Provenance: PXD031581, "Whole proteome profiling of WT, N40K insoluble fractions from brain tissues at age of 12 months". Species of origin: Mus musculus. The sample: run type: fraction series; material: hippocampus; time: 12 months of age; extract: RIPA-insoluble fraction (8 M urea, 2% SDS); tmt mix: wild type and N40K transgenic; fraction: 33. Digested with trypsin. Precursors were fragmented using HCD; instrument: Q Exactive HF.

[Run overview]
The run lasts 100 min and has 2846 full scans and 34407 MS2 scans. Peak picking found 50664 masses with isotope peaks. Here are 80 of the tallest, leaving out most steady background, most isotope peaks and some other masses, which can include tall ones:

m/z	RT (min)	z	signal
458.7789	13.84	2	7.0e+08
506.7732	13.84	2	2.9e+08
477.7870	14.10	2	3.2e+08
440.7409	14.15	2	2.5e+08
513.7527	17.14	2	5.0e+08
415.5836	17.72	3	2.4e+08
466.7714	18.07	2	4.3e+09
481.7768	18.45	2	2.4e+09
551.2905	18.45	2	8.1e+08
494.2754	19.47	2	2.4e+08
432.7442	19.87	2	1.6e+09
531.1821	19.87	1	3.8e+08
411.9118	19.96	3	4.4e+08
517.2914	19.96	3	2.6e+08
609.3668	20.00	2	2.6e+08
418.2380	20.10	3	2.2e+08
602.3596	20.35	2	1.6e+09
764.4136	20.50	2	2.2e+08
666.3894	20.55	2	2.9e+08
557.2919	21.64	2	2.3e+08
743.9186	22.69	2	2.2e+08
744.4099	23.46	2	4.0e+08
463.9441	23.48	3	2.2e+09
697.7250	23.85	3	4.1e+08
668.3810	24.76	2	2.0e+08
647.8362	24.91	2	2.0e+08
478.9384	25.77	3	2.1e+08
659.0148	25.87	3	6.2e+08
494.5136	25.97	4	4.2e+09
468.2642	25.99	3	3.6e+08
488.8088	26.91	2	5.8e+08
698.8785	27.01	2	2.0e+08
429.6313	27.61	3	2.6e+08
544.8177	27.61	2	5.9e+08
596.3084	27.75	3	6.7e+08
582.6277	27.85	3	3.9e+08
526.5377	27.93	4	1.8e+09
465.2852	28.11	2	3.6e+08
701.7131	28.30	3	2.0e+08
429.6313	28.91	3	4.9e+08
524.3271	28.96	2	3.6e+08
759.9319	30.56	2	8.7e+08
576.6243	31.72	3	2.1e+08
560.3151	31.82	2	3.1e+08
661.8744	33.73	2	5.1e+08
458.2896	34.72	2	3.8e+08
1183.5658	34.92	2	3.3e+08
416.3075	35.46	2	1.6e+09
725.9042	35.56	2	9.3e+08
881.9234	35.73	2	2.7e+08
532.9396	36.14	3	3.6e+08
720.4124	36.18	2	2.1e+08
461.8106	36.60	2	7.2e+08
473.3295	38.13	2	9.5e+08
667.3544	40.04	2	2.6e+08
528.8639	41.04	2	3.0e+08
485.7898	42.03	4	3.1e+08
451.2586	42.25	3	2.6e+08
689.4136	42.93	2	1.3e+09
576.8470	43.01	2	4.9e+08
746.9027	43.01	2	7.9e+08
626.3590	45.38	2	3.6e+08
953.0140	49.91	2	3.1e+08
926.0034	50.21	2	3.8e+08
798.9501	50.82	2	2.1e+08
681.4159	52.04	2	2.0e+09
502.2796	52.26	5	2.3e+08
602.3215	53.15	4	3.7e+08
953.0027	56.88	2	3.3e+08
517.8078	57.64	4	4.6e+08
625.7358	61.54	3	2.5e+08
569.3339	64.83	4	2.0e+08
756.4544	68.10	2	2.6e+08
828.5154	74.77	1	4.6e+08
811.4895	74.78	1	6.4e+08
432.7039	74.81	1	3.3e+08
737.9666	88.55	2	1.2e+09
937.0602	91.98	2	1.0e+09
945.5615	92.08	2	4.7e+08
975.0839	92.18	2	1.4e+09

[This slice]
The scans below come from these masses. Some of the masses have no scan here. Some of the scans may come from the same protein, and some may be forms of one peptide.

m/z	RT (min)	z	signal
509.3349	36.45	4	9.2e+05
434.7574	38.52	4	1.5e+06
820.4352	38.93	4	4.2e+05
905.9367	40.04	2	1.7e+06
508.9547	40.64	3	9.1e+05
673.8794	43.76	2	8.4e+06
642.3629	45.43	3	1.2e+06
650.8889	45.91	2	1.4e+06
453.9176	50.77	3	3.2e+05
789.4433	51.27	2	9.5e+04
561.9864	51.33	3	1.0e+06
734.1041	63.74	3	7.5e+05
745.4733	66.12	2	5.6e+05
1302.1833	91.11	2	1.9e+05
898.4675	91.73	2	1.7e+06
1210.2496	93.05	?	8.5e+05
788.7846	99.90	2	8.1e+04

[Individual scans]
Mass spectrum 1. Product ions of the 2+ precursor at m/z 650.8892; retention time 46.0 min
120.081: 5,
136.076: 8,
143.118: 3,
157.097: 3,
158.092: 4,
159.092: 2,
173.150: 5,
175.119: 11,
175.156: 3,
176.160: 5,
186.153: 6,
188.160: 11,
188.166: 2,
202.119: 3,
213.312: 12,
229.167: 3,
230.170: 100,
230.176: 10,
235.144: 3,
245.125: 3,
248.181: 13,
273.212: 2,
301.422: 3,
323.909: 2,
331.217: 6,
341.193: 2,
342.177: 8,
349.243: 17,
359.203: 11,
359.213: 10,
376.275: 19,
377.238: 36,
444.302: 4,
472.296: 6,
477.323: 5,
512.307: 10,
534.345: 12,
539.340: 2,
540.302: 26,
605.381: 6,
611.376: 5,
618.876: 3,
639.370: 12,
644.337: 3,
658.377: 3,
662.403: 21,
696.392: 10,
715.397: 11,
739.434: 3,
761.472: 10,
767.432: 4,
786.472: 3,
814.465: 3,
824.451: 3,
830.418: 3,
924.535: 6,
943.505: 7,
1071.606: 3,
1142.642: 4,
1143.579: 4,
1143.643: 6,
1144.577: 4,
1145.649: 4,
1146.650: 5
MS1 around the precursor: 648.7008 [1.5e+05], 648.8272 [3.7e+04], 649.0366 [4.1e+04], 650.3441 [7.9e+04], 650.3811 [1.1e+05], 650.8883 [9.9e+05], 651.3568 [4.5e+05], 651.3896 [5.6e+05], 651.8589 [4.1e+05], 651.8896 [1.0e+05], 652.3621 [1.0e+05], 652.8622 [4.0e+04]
Interpreted peaks:
376.275: y1 +K[+229.1629]
477.323: y2 +T
534.345: y3 +G
605.381: y4 +A
662.403: y5 +G
761.472: y6 +V
924.535: y7 +Y
377.238: b1 +[+229.1629]-F
540.302: b2 +Y
639.370: b3 +V
696.392: b4 +G
767.432: b5 +A
824.451: b6 +G
349.243: a1
512.307: a2
611.376: a3
739.434: a5
120.081: immonium F
136.076: immonium Y
230.170: tag ion
First choice: [+229.1629]-FYVGAGTK[+229.1629] (prob. 0.99)
From: V-type proton ATPase 116 kDa subunit a 2 (Atp6v0a2, P15920)

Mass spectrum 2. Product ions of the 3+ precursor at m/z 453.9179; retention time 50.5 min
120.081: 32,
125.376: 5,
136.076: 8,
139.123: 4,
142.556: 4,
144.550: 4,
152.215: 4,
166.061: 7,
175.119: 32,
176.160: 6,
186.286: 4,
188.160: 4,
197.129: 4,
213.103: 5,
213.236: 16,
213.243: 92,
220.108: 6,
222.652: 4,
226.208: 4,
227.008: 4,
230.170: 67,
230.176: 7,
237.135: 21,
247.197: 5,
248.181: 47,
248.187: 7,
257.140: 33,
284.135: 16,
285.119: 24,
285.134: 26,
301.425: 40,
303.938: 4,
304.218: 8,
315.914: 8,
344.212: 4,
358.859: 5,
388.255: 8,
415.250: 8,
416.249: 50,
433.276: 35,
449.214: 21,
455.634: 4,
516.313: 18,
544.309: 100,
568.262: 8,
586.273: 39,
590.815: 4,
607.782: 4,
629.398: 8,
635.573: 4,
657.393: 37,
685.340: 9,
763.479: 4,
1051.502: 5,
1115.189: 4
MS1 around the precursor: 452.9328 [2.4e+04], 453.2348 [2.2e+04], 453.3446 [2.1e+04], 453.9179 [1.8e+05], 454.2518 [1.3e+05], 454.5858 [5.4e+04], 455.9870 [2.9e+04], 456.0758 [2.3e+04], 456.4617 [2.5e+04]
Interpreted peaks: none made
First choice: unassigned

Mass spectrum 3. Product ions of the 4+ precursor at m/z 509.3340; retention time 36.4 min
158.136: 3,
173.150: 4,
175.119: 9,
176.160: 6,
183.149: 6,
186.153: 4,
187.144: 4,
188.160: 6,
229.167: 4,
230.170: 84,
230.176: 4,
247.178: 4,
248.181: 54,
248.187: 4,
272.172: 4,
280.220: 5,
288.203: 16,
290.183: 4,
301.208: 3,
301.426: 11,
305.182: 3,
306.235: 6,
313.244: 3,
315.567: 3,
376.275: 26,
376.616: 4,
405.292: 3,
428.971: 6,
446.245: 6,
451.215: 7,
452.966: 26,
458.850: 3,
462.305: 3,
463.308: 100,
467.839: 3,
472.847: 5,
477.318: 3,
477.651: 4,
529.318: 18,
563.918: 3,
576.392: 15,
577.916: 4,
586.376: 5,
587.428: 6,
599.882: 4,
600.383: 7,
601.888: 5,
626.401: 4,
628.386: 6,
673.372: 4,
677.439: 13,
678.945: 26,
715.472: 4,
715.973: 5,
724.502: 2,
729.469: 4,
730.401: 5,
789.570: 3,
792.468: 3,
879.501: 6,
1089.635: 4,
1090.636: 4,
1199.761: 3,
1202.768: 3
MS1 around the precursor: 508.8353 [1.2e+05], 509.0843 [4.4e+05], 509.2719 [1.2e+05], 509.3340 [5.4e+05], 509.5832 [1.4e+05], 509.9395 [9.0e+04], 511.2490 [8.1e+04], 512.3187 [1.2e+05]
Interpreted peaks:
376.275: y1 +K[+229.1629]
463.308: y2 +S
576.392: y3 +I
677.439: y4 +T
792.468: y5 +D
879.501: y6 +S
1089.635: y8 +PI
587.428: b1 +[+229.1629]-K[+229.1629]
472.847: b2^2+ +K[+229.1629]
315.567: b2^3+
577.916: b4^2+ +PI
678.945: b6^2+ +SD
452.966: b6^3+
729.469: b7^2+ +T
230.170: tag ion
1090.636: y8 iso1
First choice: [+229.1629]-K[+229.1629]K[+229.1629]PISDTISK[+229.1629] at M+1 (prob. 0.99)
From: Formin-2 (Fmn2, Q9JL04)

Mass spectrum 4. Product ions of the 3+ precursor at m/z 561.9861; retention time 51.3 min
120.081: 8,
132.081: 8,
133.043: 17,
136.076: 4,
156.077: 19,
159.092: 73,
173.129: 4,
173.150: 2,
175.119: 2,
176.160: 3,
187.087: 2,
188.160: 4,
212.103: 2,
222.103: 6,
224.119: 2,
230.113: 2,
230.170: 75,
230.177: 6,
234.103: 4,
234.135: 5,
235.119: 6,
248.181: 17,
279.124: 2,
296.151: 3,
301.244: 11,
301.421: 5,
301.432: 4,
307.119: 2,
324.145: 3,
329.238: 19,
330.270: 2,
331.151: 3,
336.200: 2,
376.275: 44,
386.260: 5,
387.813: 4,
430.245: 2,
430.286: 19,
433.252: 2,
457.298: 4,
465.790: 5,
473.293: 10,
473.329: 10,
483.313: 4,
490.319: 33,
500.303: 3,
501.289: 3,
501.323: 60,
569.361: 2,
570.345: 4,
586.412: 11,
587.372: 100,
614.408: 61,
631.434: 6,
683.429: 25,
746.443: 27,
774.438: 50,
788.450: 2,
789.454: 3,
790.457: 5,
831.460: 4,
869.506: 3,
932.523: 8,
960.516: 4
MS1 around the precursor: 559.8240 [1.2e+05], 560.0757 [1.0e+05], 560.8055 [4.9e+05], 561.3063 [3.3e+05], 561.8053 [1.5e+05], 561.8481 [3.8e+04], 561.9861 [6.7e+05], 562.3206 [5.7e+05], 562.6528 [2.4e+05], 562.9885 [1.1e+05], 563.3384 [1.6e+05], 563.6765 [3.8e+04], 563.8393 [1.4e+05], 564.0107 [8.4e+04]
Interpreted peaks:
376.275: y1 +K[+229.1629]
490.319: y2 +N
587.372: y3 +P
329.238: b1 +[+229.1629]-V
430.286: b2 +T
501.323: b3 +A
614.408: b4 +L
774.438: b5 +C[+57.0215]
960.516: b6 +W
473.293: y2-NH3
569.361: y3-H2O
570.345: y3-NH3
483.313: b3-H2O
301.244: a1
473.329: a3
586.412: a4
746.443: a5
932.523: a6
212.103: PN internal
235.119: HP internal
296.151: WH-CO internal
324.145: WH internal
133.043: immonium C(cam)
159.092: immonium W
230.170: tag ion
First choice: [+229.1629]-VTALC[+57.0215]WHPNK[+229.1629] (prob. 0.99)
From: Gem-associated protein 5 (Gemin5, Q8BX17)

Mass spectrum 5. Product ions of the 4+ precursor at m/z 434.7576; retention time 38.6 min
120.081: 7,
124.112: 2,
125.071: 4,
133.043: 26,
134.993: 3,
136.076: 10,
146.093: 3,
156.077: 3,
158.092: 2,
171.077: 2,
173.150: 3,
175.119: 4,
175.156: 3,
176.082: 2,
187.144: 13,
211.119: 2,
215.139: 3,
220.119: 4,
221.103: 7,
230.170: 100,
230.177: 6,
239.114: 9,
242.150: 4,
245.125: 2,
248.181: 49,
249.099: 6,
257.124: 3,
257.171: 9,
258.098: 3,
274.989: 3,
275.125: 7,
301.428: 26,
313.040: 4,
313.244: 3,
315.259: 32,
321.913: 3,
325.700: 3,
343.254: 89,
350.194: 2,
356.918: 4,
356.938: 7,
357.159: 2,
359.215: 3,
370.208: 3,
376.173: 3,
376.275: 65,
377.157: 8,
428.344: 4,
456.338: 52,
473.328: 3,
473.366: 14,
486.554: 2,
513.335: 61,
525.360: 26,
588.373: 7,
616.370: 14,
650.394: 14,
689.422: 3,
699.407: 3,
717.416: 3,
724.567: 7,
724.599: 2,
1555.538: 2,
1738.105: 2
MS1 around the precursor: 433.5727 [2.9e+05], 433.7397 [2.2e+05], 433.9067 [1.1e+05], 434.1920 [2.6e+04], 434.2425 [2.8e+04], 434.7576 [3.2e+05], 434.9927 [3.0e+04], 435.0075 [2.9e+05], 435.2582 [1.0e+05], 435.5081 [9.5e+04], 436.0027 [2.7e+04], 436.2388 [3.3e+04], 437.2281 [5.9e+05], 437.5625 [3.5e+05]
Interpreted peaks:
376.275: y1 +K[+229.1629]
513.335: y2 +H
257.171: y2^2+
650.394: y3 +H
325.700: y3^2+
343.254: b1 +[+229.1629]-L
456.338: b2 +L
616.370: b3 +C[+57.0215]
717.416: b4 +T
699.407: b4-H2O
315.259: a1
428.344: a2
588.373: a3
689.422: a4
187.144: TI-CO internal
215.139: TI internal
242.150: IQ internal
257.124: QQ internal
275.125: HH internal
370.208: IQQ internal
133.043: immonium C(cam)
230.170: tag ion
First choice: [+229.1629]-LLC[+57.0215]TIQQHHK[+229.1629] (prob. 0.99)
From: Gem-associated protein 5 (Gemin5, Q8BX17)

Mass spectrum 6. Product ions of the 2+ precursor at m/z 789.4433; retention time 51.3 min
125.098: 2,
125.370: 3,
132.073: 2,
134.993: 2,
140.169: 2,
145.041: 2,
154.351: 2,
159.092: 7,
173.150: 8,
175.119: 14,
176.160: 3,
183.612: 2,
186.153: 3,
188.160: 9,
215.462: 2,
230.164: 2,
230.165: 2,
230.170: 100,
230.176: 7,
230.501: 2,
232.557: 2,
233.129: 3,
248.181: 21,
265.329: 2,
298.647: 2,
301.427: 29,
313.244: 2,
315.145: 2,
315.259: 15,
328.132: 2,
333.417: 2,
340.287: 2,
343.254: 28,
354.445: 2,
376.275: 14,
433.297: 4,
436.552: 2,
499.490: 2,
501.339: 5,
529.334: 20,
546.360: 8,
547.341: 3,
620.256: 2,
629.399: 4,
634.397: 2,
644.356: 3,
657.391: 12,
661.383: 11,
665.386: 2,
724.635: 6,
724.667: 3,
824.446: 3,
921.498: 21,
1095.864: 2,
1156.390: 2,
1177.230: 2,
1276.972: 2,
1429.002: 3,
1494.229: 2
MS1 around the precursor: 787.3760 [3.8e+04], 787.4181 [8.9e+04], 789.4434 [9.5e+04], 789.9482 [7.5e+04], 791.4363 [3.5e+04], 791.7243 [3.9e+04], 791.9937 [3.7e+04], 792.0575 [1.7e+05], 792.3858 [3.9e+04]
Interpreted peaks:
376.275: y1 +K[+229.1629]
433.297: y2 +G
547.341: y3 +N
661.383: y4 +N
824.446: y5 +Y
921.498: y6 +P
343.254: b1 +[+229.1629]-L
529.334: b2 +W
657.391: b3 +Q
644.356: y4-NH3
315.259: a1
501.339: a2
629.399: a3
159.092: immonium W
230.170: tag ion
First choice: [+229.1629]-LWQPYNNGK[+229.1629] (prob. 0.99)
From: Reelin (Reln, Q60841)

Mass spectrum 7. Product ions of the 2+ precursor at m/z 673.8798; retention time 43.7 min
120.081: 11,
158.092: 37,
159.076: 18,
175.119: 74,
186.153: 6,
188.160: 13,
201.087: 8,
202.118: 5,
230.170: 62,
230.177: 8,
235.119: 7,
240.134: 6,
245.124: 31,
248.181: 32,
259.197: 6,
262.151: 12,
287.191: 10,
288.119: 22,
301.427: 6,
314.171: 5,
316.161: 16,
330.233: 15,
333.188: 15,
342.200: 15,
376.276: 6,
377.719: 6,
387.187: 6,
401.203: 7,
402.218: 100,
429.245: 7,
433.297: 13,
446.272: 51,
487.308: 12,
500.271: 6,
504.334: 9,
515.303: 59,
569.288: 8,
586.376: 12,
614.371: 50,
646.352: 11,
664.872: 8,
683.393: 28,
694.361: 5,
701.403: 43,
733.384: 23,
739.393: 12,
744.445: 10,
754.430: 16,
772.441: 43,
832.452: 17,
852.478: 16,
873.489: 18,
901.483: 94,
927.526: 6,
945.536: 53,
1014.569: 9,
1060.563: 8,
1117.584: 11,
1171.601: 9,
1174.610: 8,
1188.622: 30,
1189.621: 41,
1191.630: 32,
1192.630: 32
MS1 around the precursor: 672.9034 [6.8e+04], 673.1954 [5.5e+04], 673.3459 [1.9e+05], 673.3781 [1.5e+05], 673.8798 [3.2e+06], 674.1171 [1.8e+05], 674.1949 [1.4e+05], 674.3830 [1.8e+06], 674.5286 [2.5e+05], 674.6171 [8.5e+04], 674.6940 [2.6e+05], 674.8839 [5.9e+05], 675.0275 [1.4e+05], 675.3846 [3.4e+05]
Interpreted peaks:
175.119: y1 +R
262.151: y2 +S
333.188: y3 +A
446.272: y4 +I
646.352: y6 +AE
733.384: y7 +S
832.452: y8 +V
945.536: y9 +L
1060.563: y10 +D
287.191: b1 +[+229.1629]-G
402.218: b2 +D
515.303: b3 +L
614.371: b4 +V
701.403: b5 +S
772.441: b6 +A
901.483: b7 +E
1014.569: b8 +I
158.092: y1-NH3
245.124: y2-NH3
316.161: y3-NH3
429.245: y4-NH3
927.526: y9-H2O
683.393: b5-H2O
754.430: b6-H2O
259.197: a1
487.308: a3
586.376: a4
744.445: a6
873.489: a7
664.872: p-H2O^2+
159.076: SA internal
201.087: AE internal
288.119: SAE internal
314.171: AEI internal
387.187: VSAE internal
401.203: SAEI internal
230.170: tag ion
First choice: [+229.1629]-GDLVSAEIASR (prob. 0.99)
From: Proline-rich transmembrane protein 1 (Prrt1, O35449)

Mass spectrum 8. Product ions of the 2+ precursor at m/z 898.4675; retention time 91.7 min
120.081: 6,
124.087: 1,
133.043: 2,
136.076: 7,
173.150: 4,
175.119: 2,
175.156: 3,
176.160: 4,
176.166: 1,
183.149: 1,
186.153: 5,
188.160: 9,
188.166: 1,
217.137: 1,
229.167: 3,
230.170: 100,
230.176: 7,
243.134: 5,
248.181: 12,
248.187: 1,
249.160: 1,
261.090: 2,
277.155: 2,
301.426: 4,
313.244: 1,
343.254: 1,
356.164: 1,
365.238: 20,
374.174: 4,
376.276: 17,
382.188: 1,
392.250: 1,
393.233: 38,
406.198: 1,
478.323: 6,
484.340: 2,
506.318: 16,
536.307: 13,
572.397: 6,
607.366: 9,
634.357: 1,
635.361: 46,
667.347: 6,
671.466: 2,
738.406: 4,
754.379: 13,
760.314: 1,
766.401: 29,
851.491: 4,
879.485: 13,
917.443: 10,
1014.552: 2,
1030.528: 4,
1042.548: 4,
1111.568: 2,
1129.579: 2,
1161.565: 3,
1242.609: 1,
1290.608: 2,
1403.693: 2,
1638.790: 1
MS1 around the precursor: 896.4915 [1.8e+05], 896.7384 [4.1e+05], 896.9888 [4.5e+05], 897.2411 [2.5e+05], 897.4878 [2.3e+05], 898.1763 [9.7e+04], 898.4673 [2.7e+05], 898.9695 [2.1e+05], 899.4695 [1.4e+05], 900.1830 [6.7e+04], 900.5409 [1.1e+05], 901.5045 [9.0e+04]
Interpreted peaks:
376.276: y1 +K[+229.1629]
536.307: y2 +C[+57.0215]
667.347: y3 +M
754.379: y4 +S
917.443: y5 +Y
1030.528: y6 +I
1161.565: y7 +M
1290.608: y8 +E
1403.693: y9 +L
393.233: b1 +[+229.1629]-Y
506.318: b2 +L
635.361: b3 +E
766.401: b4 +M
879.485: b5 +I
1042.548: b6 +Y
1129.579: b7 +S
1111.568: b7-H2O
1242.609: b8-H2O
365.238: a1
478.323: a2
607.366: a3
738.406: a4
851.491: a5
1014.552: a6
243.134: LE internal
249.160: IY-CO internal
261.090: EM internal
277.155: IY internal
356.164: LEM-H2O internal
374.174: LEM internal
133.043: immonium C(cam)
136.076: immonium Y
230.170: tag ion
First choice: [+229.1629]-YLEMIYSMC[+57.0215]K[+229.1629] (prob. 0.99)
From: Importin-7 (Ipo7, Q9EPL8)

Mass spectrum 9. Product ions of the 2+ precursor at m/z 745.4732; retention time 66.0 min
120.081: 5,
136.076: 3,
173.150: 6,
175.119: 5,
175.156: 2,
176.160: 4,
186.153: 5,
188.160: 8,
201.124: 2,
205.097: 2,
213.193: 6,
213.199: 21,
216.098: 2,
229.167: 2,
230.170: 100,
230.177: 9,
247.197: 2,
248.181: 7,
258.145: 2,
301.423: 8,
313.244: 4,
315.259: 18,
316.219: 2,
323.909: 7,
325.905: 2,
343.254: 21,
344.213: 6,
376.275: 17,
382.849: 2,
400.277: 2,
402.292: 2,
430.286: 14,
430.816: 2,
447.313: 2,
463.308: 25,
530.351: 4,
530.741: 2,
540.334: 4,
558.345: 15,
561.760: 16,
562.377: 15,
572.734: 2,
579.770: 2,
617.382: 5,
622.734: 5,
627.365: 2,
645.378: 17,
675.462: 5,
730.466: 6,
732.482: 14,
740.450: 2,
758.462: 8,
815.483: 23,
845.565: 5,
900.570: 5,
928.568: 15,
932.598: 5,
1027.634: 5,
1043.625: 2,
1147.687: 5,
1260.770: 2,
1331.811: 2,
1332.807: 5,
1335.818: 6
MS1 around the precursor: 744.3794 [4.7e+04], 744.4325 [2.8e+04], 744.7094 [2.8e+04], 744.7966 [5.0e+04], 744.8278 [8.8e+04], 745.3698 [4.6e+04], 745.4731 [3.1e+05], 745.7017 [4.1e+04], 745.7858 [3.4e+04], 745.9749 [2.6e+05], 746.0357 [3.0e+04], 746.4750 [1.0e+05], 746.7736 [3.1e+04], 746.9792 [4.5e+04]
Interpreted peaks:
376.275: y1 +K[+229.1629]
463.308: y2 +S
562.377: y3 +V
675.462: y4 +L
732.482: y5 +G
845.565: y6 +L
932.598: y7 +S
1147.687: y9 +SQ
343.254: b1 +[+229.1629]-L
430.286: b2 +S
558.345: b3 +Q
645.378: b4 +S
758.462: b5 +L
815.483: b6 +G
928.568: b7 +L
1027.634: b8 +V
1043.625: y8-NH3
540.334: b3-H2O
627.365: b4-H2O
740.450: b5-H2O
315.259: a1
402.292: a2
530.351: a3
617.382: a4
730.466: a5
900.570: a7
201.124: SL internal
216.098: SQ internal
258.145: SLG internal
230.170: tag ion
First choice: [+229.1629]-LSQSLGLVSK[+229.1629] (prob. 0.99)
From: 3'-5' RNA helicase YTHDC2 (Ythdc2, B2RR83)

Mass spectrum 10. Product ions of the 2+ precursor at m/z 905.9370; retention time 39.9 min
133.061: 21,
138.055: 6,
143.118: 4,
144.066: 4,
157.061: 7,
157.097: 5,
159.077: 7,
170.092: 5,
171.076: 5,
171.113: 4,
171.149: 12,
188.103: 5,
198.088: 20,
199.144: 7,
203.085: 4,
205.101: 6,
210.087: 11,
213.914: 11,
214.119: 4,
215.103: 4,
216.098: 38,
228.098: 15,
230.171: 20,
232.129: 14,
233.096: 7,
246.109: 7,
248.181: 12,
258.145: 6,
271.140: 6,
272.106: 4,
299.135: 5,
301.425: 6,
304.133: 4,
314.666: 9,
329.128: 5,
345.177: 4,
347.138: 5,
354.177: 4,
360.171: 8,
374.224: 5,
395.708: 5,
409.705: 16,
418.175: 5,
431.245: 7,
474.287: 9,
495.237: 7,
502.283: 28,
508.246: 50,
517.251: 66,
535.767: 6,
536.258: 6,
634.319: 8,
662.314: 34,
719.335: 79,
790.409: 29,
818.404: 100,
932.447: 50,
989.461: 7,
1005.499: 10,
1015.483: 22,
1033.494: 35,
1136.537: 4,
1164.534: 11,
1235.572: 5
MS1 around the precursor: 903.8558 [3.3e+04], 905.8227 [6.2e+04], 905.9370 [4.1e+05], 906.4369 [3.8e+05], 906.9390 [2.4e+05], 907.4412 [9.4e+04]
Interpreted peaks:
133.061: y1 +N
232.129: y2 +V
374.224: b2 +[+229.1629]-GS
431.245: b3 +G
502.283: b4 +A
662.314: b5 +C[+57.0215]
719.335: b6 +G
818.404: b7 +V
932.447: b8 +N
1033.494: b9 +T
1164.534: b10 +M
1235.572: b11 +A
214.119: y2-H2O
215.103: y2-NH3
1015.483: b9-H2O
474.287: a4
634.319: a5
790.409: a7
1005.499: a9
1136.537: a10
143.118: AV-CO internal
157.097: GV internal
159.077: AS internal
171.113: AV internal
171.149: VV-CO internal
188.103: NT-CO internal
198.088: NT-H2O internal
199.144: VV internal
203.085: MA internal
205.101: TM-CO internal
216.098: NT internal
228.098: ASS-H2O internal
233.096: TM internal
246.109: ASS internal
258.145: SAV internal
271.140: GVN internal
304.133: TMA internal
329.128: NTM-H2O internal
345.177: SSAV internal
347.138: NTM internal
418.175: NTMA internal
230.171: tag ion
First choice: [+229.1629]-GSGAC[+57.0215]GVNTMASSAVVN (prob. 0.99)
From: Cathepsin F (Ctsf, Q9R013)

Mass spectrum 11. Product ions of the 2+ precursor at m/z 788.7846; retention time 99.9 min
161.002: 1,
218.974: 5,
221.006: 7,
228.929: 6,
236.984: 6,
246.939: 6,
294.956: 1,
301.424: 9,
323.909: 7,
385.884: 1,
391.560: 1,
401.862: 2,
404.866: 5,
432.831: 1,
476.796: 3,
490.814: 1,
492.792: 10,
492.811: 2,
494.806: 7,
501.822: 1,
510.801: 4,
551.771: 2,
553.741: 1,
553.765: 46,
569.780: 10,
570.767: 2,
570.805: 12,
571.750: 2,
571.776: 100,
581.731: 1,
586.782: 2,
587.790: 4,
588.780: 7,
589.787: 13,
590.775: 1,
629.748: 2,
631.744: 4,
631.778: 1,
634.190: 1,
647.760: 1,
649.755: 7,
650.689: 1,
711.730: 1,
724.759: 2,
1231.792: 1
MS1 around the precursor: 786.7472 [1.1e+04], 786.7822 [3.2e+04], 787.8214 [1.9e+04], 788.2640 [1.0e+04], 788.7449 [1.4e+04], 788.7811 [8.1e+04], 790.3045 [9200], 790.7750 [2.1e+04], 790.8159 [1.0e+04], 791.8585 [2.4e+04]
Interpreted peaks: none made
First choice: no peptide assigned

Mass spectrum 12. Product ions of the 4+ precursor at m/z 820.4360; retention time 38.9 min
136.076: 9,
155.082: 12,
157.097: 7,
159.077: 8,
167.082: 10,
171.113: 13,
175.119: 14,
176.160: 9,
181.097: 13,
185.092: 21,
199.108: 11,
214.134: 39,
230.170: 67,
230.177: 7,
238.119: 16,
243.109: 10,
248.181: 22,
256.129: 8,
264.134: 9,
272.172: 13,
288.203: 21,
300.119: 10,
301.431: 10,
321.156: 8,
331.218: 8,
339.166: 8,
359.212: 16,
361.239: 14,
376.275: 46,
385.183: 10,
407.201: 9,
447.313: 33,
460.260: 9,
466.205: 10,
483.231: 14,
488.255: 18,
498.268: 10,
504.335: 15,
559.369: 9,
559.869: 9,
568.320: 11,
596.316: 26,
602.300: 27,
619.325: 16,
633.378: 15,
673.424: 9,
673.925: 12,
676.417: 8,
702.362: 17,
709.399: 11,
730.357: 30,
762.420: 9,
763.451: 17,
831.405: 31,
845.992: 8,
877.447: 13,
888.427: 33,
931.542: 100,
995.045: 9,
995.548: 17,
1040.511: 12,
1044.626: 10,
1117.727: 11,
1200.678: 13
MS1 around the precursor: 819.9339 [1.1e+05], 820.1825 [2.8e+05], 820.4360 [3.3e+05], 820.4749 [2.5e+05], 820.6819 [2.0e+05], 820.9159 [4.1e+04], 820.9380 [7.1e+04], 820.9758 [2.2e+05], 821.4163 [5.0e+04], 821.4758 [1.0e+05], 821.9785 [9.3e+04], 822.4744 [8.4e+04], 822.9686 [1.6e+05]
Interpreted peaks:
175.119: y1 +R
272.172: y2 +P
1117.727: y5 +MK[+229.1629]K[+229.1629]
559.369: y5^2+
673.424: y7^2+ +LD
995.045: y13^2+
359.212: b1 +[+229.1629]-E
488.255: b2 +E
602.300: b3 +N
730.357: b4 +Q
831.405: b5 +T
888.427: b6 +G
331.218: a1
460.260: a2
702.362: a4
238.119: TGP-H2O internal
256.129: TGP internal
300.119: PSD internal
230.170: tag ion
559.869: y5^2+ iso1
673.925: y7^2+ iso1
995.548: y13^2+ iso1
First choice: [+229.1629]-EENQTGPTTTPSDTQDLDMK[+229.1629]K[+229.1629]PR at M+2 (prob. 0.98)
From: Paralemmin-1 (Palm, Q9Z0P4)

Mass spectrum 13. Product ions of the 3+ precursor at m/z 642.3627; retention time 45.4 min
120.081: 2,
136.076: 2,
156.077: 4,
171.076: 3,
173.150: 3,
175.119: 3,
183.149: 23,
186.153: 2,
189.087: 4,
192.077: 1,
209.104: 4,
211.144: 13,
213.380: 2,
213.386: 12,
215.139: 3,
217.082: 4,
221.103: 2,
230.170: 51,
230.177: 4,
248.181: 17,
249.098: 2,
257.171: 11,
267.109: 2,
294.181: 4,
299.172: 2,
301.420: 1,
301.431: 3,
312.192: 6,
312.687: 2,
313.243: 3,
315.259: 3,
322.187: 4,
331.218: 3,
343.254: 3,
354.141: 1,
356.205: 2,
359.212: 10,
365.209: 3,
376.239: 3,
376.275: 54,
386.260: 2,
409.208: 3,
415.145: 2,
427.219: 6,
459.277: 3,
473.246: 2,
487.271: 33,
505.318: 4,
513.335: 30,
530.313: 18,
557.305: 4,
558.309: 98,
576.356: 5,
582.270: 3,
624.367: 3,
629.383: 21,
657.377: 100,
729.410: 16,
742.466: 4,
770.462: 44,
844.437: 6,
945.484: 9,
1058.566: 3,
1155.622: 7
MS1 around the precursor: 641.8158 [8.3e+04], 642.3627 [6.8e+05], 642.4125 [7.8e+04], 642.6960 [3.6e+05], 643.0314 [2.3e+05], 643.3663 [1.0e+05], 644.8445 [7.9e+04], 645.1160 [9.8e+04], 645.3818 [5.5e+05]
Interpreted peaks:
376.275: y1 +K[+229.1629]
513.335: y2 +H
257.171: y2^2+
729.410: y4 +SE
365.209: y4^2+
844.437: y5 +D
945.484: y6 +T
473.246: y6^2+
1058.566: y7 +L
1155.622: y8 +P
359.212: b1 +[+229.1629]-E
487.271: b2 +Q
558.309: b3 +A
657.377: b4 +V
770.462: b5 +I
624.367: y3-H2O
312.687: y3-H2O^2+
356.205: y4-H2O^2+
331.218: a1
459.277: a2
530.313: a3
629.383: a4
742.466: a5
183.149: IP-CO internal
189.087: TD-CO internal
211.144: IP internal
215.139: LT internal
217.082: TD internal
249.098: EH-H2O internal
267.109: EH internal
294.181: PLT-H2O internal
299.172: QAV internal
312.192: PLT internal
354.141: SEH internal
427.219: PLTD internal
230.170: tag ion
First choice: [+229.1629]-EQAVIPLTDSEHK[+229.1629] (prob. 0.99)
From: OTU domain-containing protein 7A (Otud7a, Q8R554) (or a close relative)

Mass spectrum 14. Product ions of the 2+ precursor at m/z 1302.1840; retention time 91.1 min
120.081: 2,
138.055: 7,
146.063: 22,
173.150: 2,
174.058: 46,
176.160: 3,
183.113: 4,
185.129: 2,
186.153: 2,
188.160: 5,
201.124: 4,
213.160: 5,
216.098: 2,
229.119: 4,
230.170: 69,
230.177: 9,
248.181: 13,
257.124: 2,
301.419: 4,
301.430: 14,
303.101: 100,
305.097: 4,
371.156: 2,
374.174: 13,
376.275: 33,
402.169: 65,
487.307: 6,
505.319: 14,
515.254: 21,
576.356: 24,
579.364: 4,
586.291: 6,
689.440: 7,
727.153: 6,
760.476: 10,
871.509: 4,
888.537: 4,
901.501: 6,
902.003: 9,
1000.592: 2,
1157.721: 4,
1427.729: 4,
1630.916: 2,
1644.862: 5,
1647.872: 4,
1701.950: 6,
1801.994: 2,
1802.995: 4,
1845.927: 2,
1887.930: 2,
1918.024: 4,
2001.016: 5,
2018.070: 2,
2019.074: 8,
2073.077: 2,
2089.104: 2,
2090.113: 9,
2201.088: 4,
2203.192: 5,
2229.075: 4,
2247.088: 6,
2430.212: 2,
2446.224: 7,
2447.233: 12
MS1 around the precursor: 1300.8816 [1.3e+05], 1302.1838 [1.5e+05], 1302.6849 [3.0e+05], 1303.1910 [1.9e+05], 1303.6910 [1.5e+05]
Interpreted peaks:
376.275: y1 +K[+229.1629]
505.319: y2 +E
576.356: y3 +A
689.440: y4 +I
760.476: y5 +A
888.537: y6 +Q
1157.721: y8 +RL
1801.994: y14
901.501: y14^2+
2018.070: y16 +TD
2089.104: y17 +A
174.058: b1 +[+42.0106]-M
303.101: b2 +E
402.169: b3 +V
515.254: b4 +L
586.291: b5 +A
487.307: y2-H2O
871.509: y6-NH3
146.063: a1
374.174: a3
185.129: LA internal
201.124: EV-CO internal
213.160: VL internal
216.098: SQ internal
229.119: EV internal
257.124: QQ internal
230.170: tag ion
902.003: y14^2+ iso1
First choice: [+42.0106]-MEVLATDTASQQERLQAIAEK[+229.1629] (prob. 0.99)
From: Paralemmin-1 (Palm, Q9Z0P4)

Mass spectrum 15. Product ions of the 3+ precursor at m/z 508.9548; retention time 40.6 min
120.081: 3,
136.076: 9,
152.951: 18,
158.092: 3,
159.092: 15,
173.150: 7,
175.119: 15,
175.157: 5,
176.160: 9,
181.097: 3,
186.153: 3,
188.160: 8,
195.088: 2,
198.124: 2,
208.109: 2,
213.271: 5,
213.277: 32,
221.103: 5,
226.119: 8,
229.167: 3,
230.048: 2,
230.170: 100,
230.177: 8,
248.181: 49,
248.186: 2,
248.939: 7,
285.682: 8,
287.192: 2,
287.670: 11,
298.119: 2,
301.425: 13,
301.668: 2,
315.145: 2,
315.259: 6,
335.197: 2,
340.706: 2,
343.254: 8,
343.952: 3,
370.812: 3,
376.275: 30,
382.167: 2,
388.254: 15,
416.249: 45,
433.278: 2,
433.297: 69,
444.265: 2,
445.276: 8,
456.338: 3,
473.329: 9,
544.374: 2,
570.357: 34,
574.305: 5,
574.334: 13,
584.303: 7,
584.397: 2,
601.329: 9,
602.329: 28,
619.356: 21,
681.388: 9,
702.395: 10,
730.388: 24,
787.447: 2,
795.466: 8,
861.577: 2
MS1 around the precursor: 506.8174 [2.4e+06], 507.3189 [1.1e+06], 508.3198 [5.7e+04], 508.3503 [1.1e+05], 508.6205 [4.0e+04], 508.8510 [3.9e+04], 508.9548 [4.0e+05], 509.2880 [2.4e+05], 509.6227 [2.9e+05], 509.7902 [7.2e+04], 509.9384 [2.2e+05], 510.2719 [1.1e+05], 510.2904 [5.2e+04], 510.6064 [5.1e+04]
Interpreted peaks:
376.275: y1 +K[+229.1629]
433.297: y2 +G
570.357: y3 +H
285.682: y3^2+
795.466: y5 +PQ
416.249: b1 +[+229.1629]-W
602.329: b2 +W
730.388: b3 +Q
681.388: y4-NH3
388.254: a1
574.334: a2
702.395: a3
195.088: HG internal
198.124: QP-CO internal
226.119: QP internal
315.145: WQ internal
159.092: immonium W
230.170: tag ion
First choice: [+229.1629]-WWQPQHGK[+229.1629] (prob. 0.99)
From: Reelin (Reln, Q60841)

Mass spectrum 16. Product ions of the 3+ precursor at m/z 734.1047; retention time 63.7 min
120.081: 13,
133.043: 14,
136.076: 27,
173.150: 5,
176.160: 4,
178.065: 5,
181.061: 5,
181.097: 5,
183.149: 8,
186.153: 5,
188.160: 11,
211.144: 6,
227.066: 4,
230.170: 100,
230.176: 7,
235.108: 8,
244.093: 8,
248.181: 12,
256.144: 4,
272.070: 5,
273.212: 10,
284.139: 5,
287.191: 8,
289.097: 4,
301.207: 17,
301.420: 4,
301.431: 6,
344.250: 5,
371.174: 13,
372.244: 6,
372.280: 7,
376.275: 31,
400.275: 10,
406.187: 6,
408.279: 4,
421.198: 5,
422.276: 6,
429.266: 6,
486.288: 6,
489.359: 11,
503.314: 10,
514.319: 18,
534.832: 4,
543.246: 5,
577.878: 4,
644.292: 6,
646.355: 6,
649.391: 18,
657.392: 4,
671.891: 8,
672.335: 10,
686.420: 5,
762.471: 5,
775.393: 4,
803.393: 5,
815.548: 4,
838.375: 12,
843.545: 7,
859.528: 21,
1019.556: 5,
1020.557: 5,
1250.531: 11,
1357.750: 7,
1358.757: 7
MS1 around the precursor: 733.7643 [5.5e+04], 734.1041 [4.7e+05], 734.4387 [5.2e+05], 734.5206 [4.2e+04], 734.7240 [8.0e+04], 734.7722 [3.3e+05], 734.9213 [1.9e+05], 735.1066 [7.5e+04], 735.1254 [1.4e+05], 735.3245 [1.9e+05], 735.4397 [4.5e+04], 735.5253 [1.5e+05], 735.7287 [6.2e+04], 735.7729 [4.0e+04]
Interpreted peaks:
376.275: y1 +K[+229.1629]
489.359: y2 +L
649.391: y3 +C[+57.0215]
762.471: y4 +L
859.528: y5 +P
1019.556: y6 +C[+57.0215]
1357.750: y10
301.207: b1 +[+229.1629]-A
372.244: b2 +A
429.266: b3 +G
486.288: b4 +G
843.545: b5 +K[+229.1629]
422.276: b5^2+
534.832: b8^2+ +PAG
273.212: a1
344.250: a2
815.548: a5
371.174: LC[+57.0215]P internal
133.043: immonium C(cam)
230.170: tag ion
1020.557: y6 iso1
1358.757: y10 iso1
First choice: [+229.1629]-AAGGK[+229.1629]PAGLC[+57.0215]PLC[+57.0215]LK[+229.1629] (prob. 0.99)
From: SRC kinase signaling inhibitor 1 (Srcin1, A0A140LHX7)

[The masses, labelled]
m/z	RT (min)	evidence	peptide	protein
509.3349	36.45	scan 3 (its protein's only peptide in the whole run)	[+229.1629]-K[+229.1629]K[+229.1629]PISDTISK[+229.1629] at M+1	Fmn2 (rests on one peptide)
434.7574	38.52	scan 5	[+229.1629]-LLC[+57.0215]TIQQHHK[+229.1629]	Gemin5
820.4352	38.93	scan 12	[+229.1629]-EENQTGPTTTPSDTQDLDMK[+229.1629]K[+229.1629]PR at M+2	Palm
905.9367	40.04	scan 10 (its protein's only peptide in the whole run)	[+229.1629]-GSGAC[+57.0215]GVNTMASSAVVN	Ctsf (rests on one peptide)
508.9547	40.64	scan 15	[+229.1629]-WWQPQHGK[+229.1629]	Reln
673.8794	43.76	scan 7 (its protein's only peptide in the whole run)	[+229.1629]-GDLVSAEIASR	Prrt1 (rests on one peptide)
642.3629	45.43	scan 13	[+229.1629]-EQAVIPLTDSEHK[+229.1629]	Otud7a (or a close relative)
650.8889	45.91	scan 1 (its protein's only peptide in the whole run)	[+229.1629]-FYVGAGTK[+229.1629]	Atp6v0a2 (rests on one peptide)
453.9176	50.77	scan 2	not assigned	-
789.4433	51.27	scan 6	[+229.1629]-LWQPYNNGK[+229.1629]	Reln
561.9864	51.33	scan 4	[+229.1629]-VTALC[+57.0215]WHPNK[+229.1629]	Gemin5
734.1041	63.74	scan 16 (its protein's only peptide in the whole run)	[+229.1629]-AAGGK[+229.1629]PAGLC[+57.0215]PLC[+57.0215]LK[+229.1629]	Srcin1 (rests on one peptide)
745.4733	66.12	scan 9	[+229.1629]-LSQSLGLVSK[+229.1629]	Ythdc2
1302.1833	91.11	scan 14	[+42.0106]-MEVLATDTASQQERLQAIAEK[+229.1629]	Palm
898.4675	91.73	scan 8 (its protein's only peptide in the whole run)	[+229.1629]-YLEMIYSMC[+57.0215]K[+229.1629]	Ipo7 (rests on one peptide)
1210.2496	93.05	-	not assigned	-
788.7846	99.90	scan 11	not assigned	-

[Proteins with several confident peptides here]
- Scans 4 and 5: 2 peptides of Gem-associated protein 5 (Gemin5, Q8BX17). These scans cover residues 429-438 and 570-579 of its 1502 residues.
- Scans 6 and 15: 2 peptides of Reelin (Reln, Q60841). These scans cover residues 1578-1585 and 1927-1935 of its 3461 residues.
- Scans 12 and 14: 2 peptides of Paralemmin-1 (Palm, Q9Z0P4). These scans cover residues 1-21 and 354-376 of its 383 residues.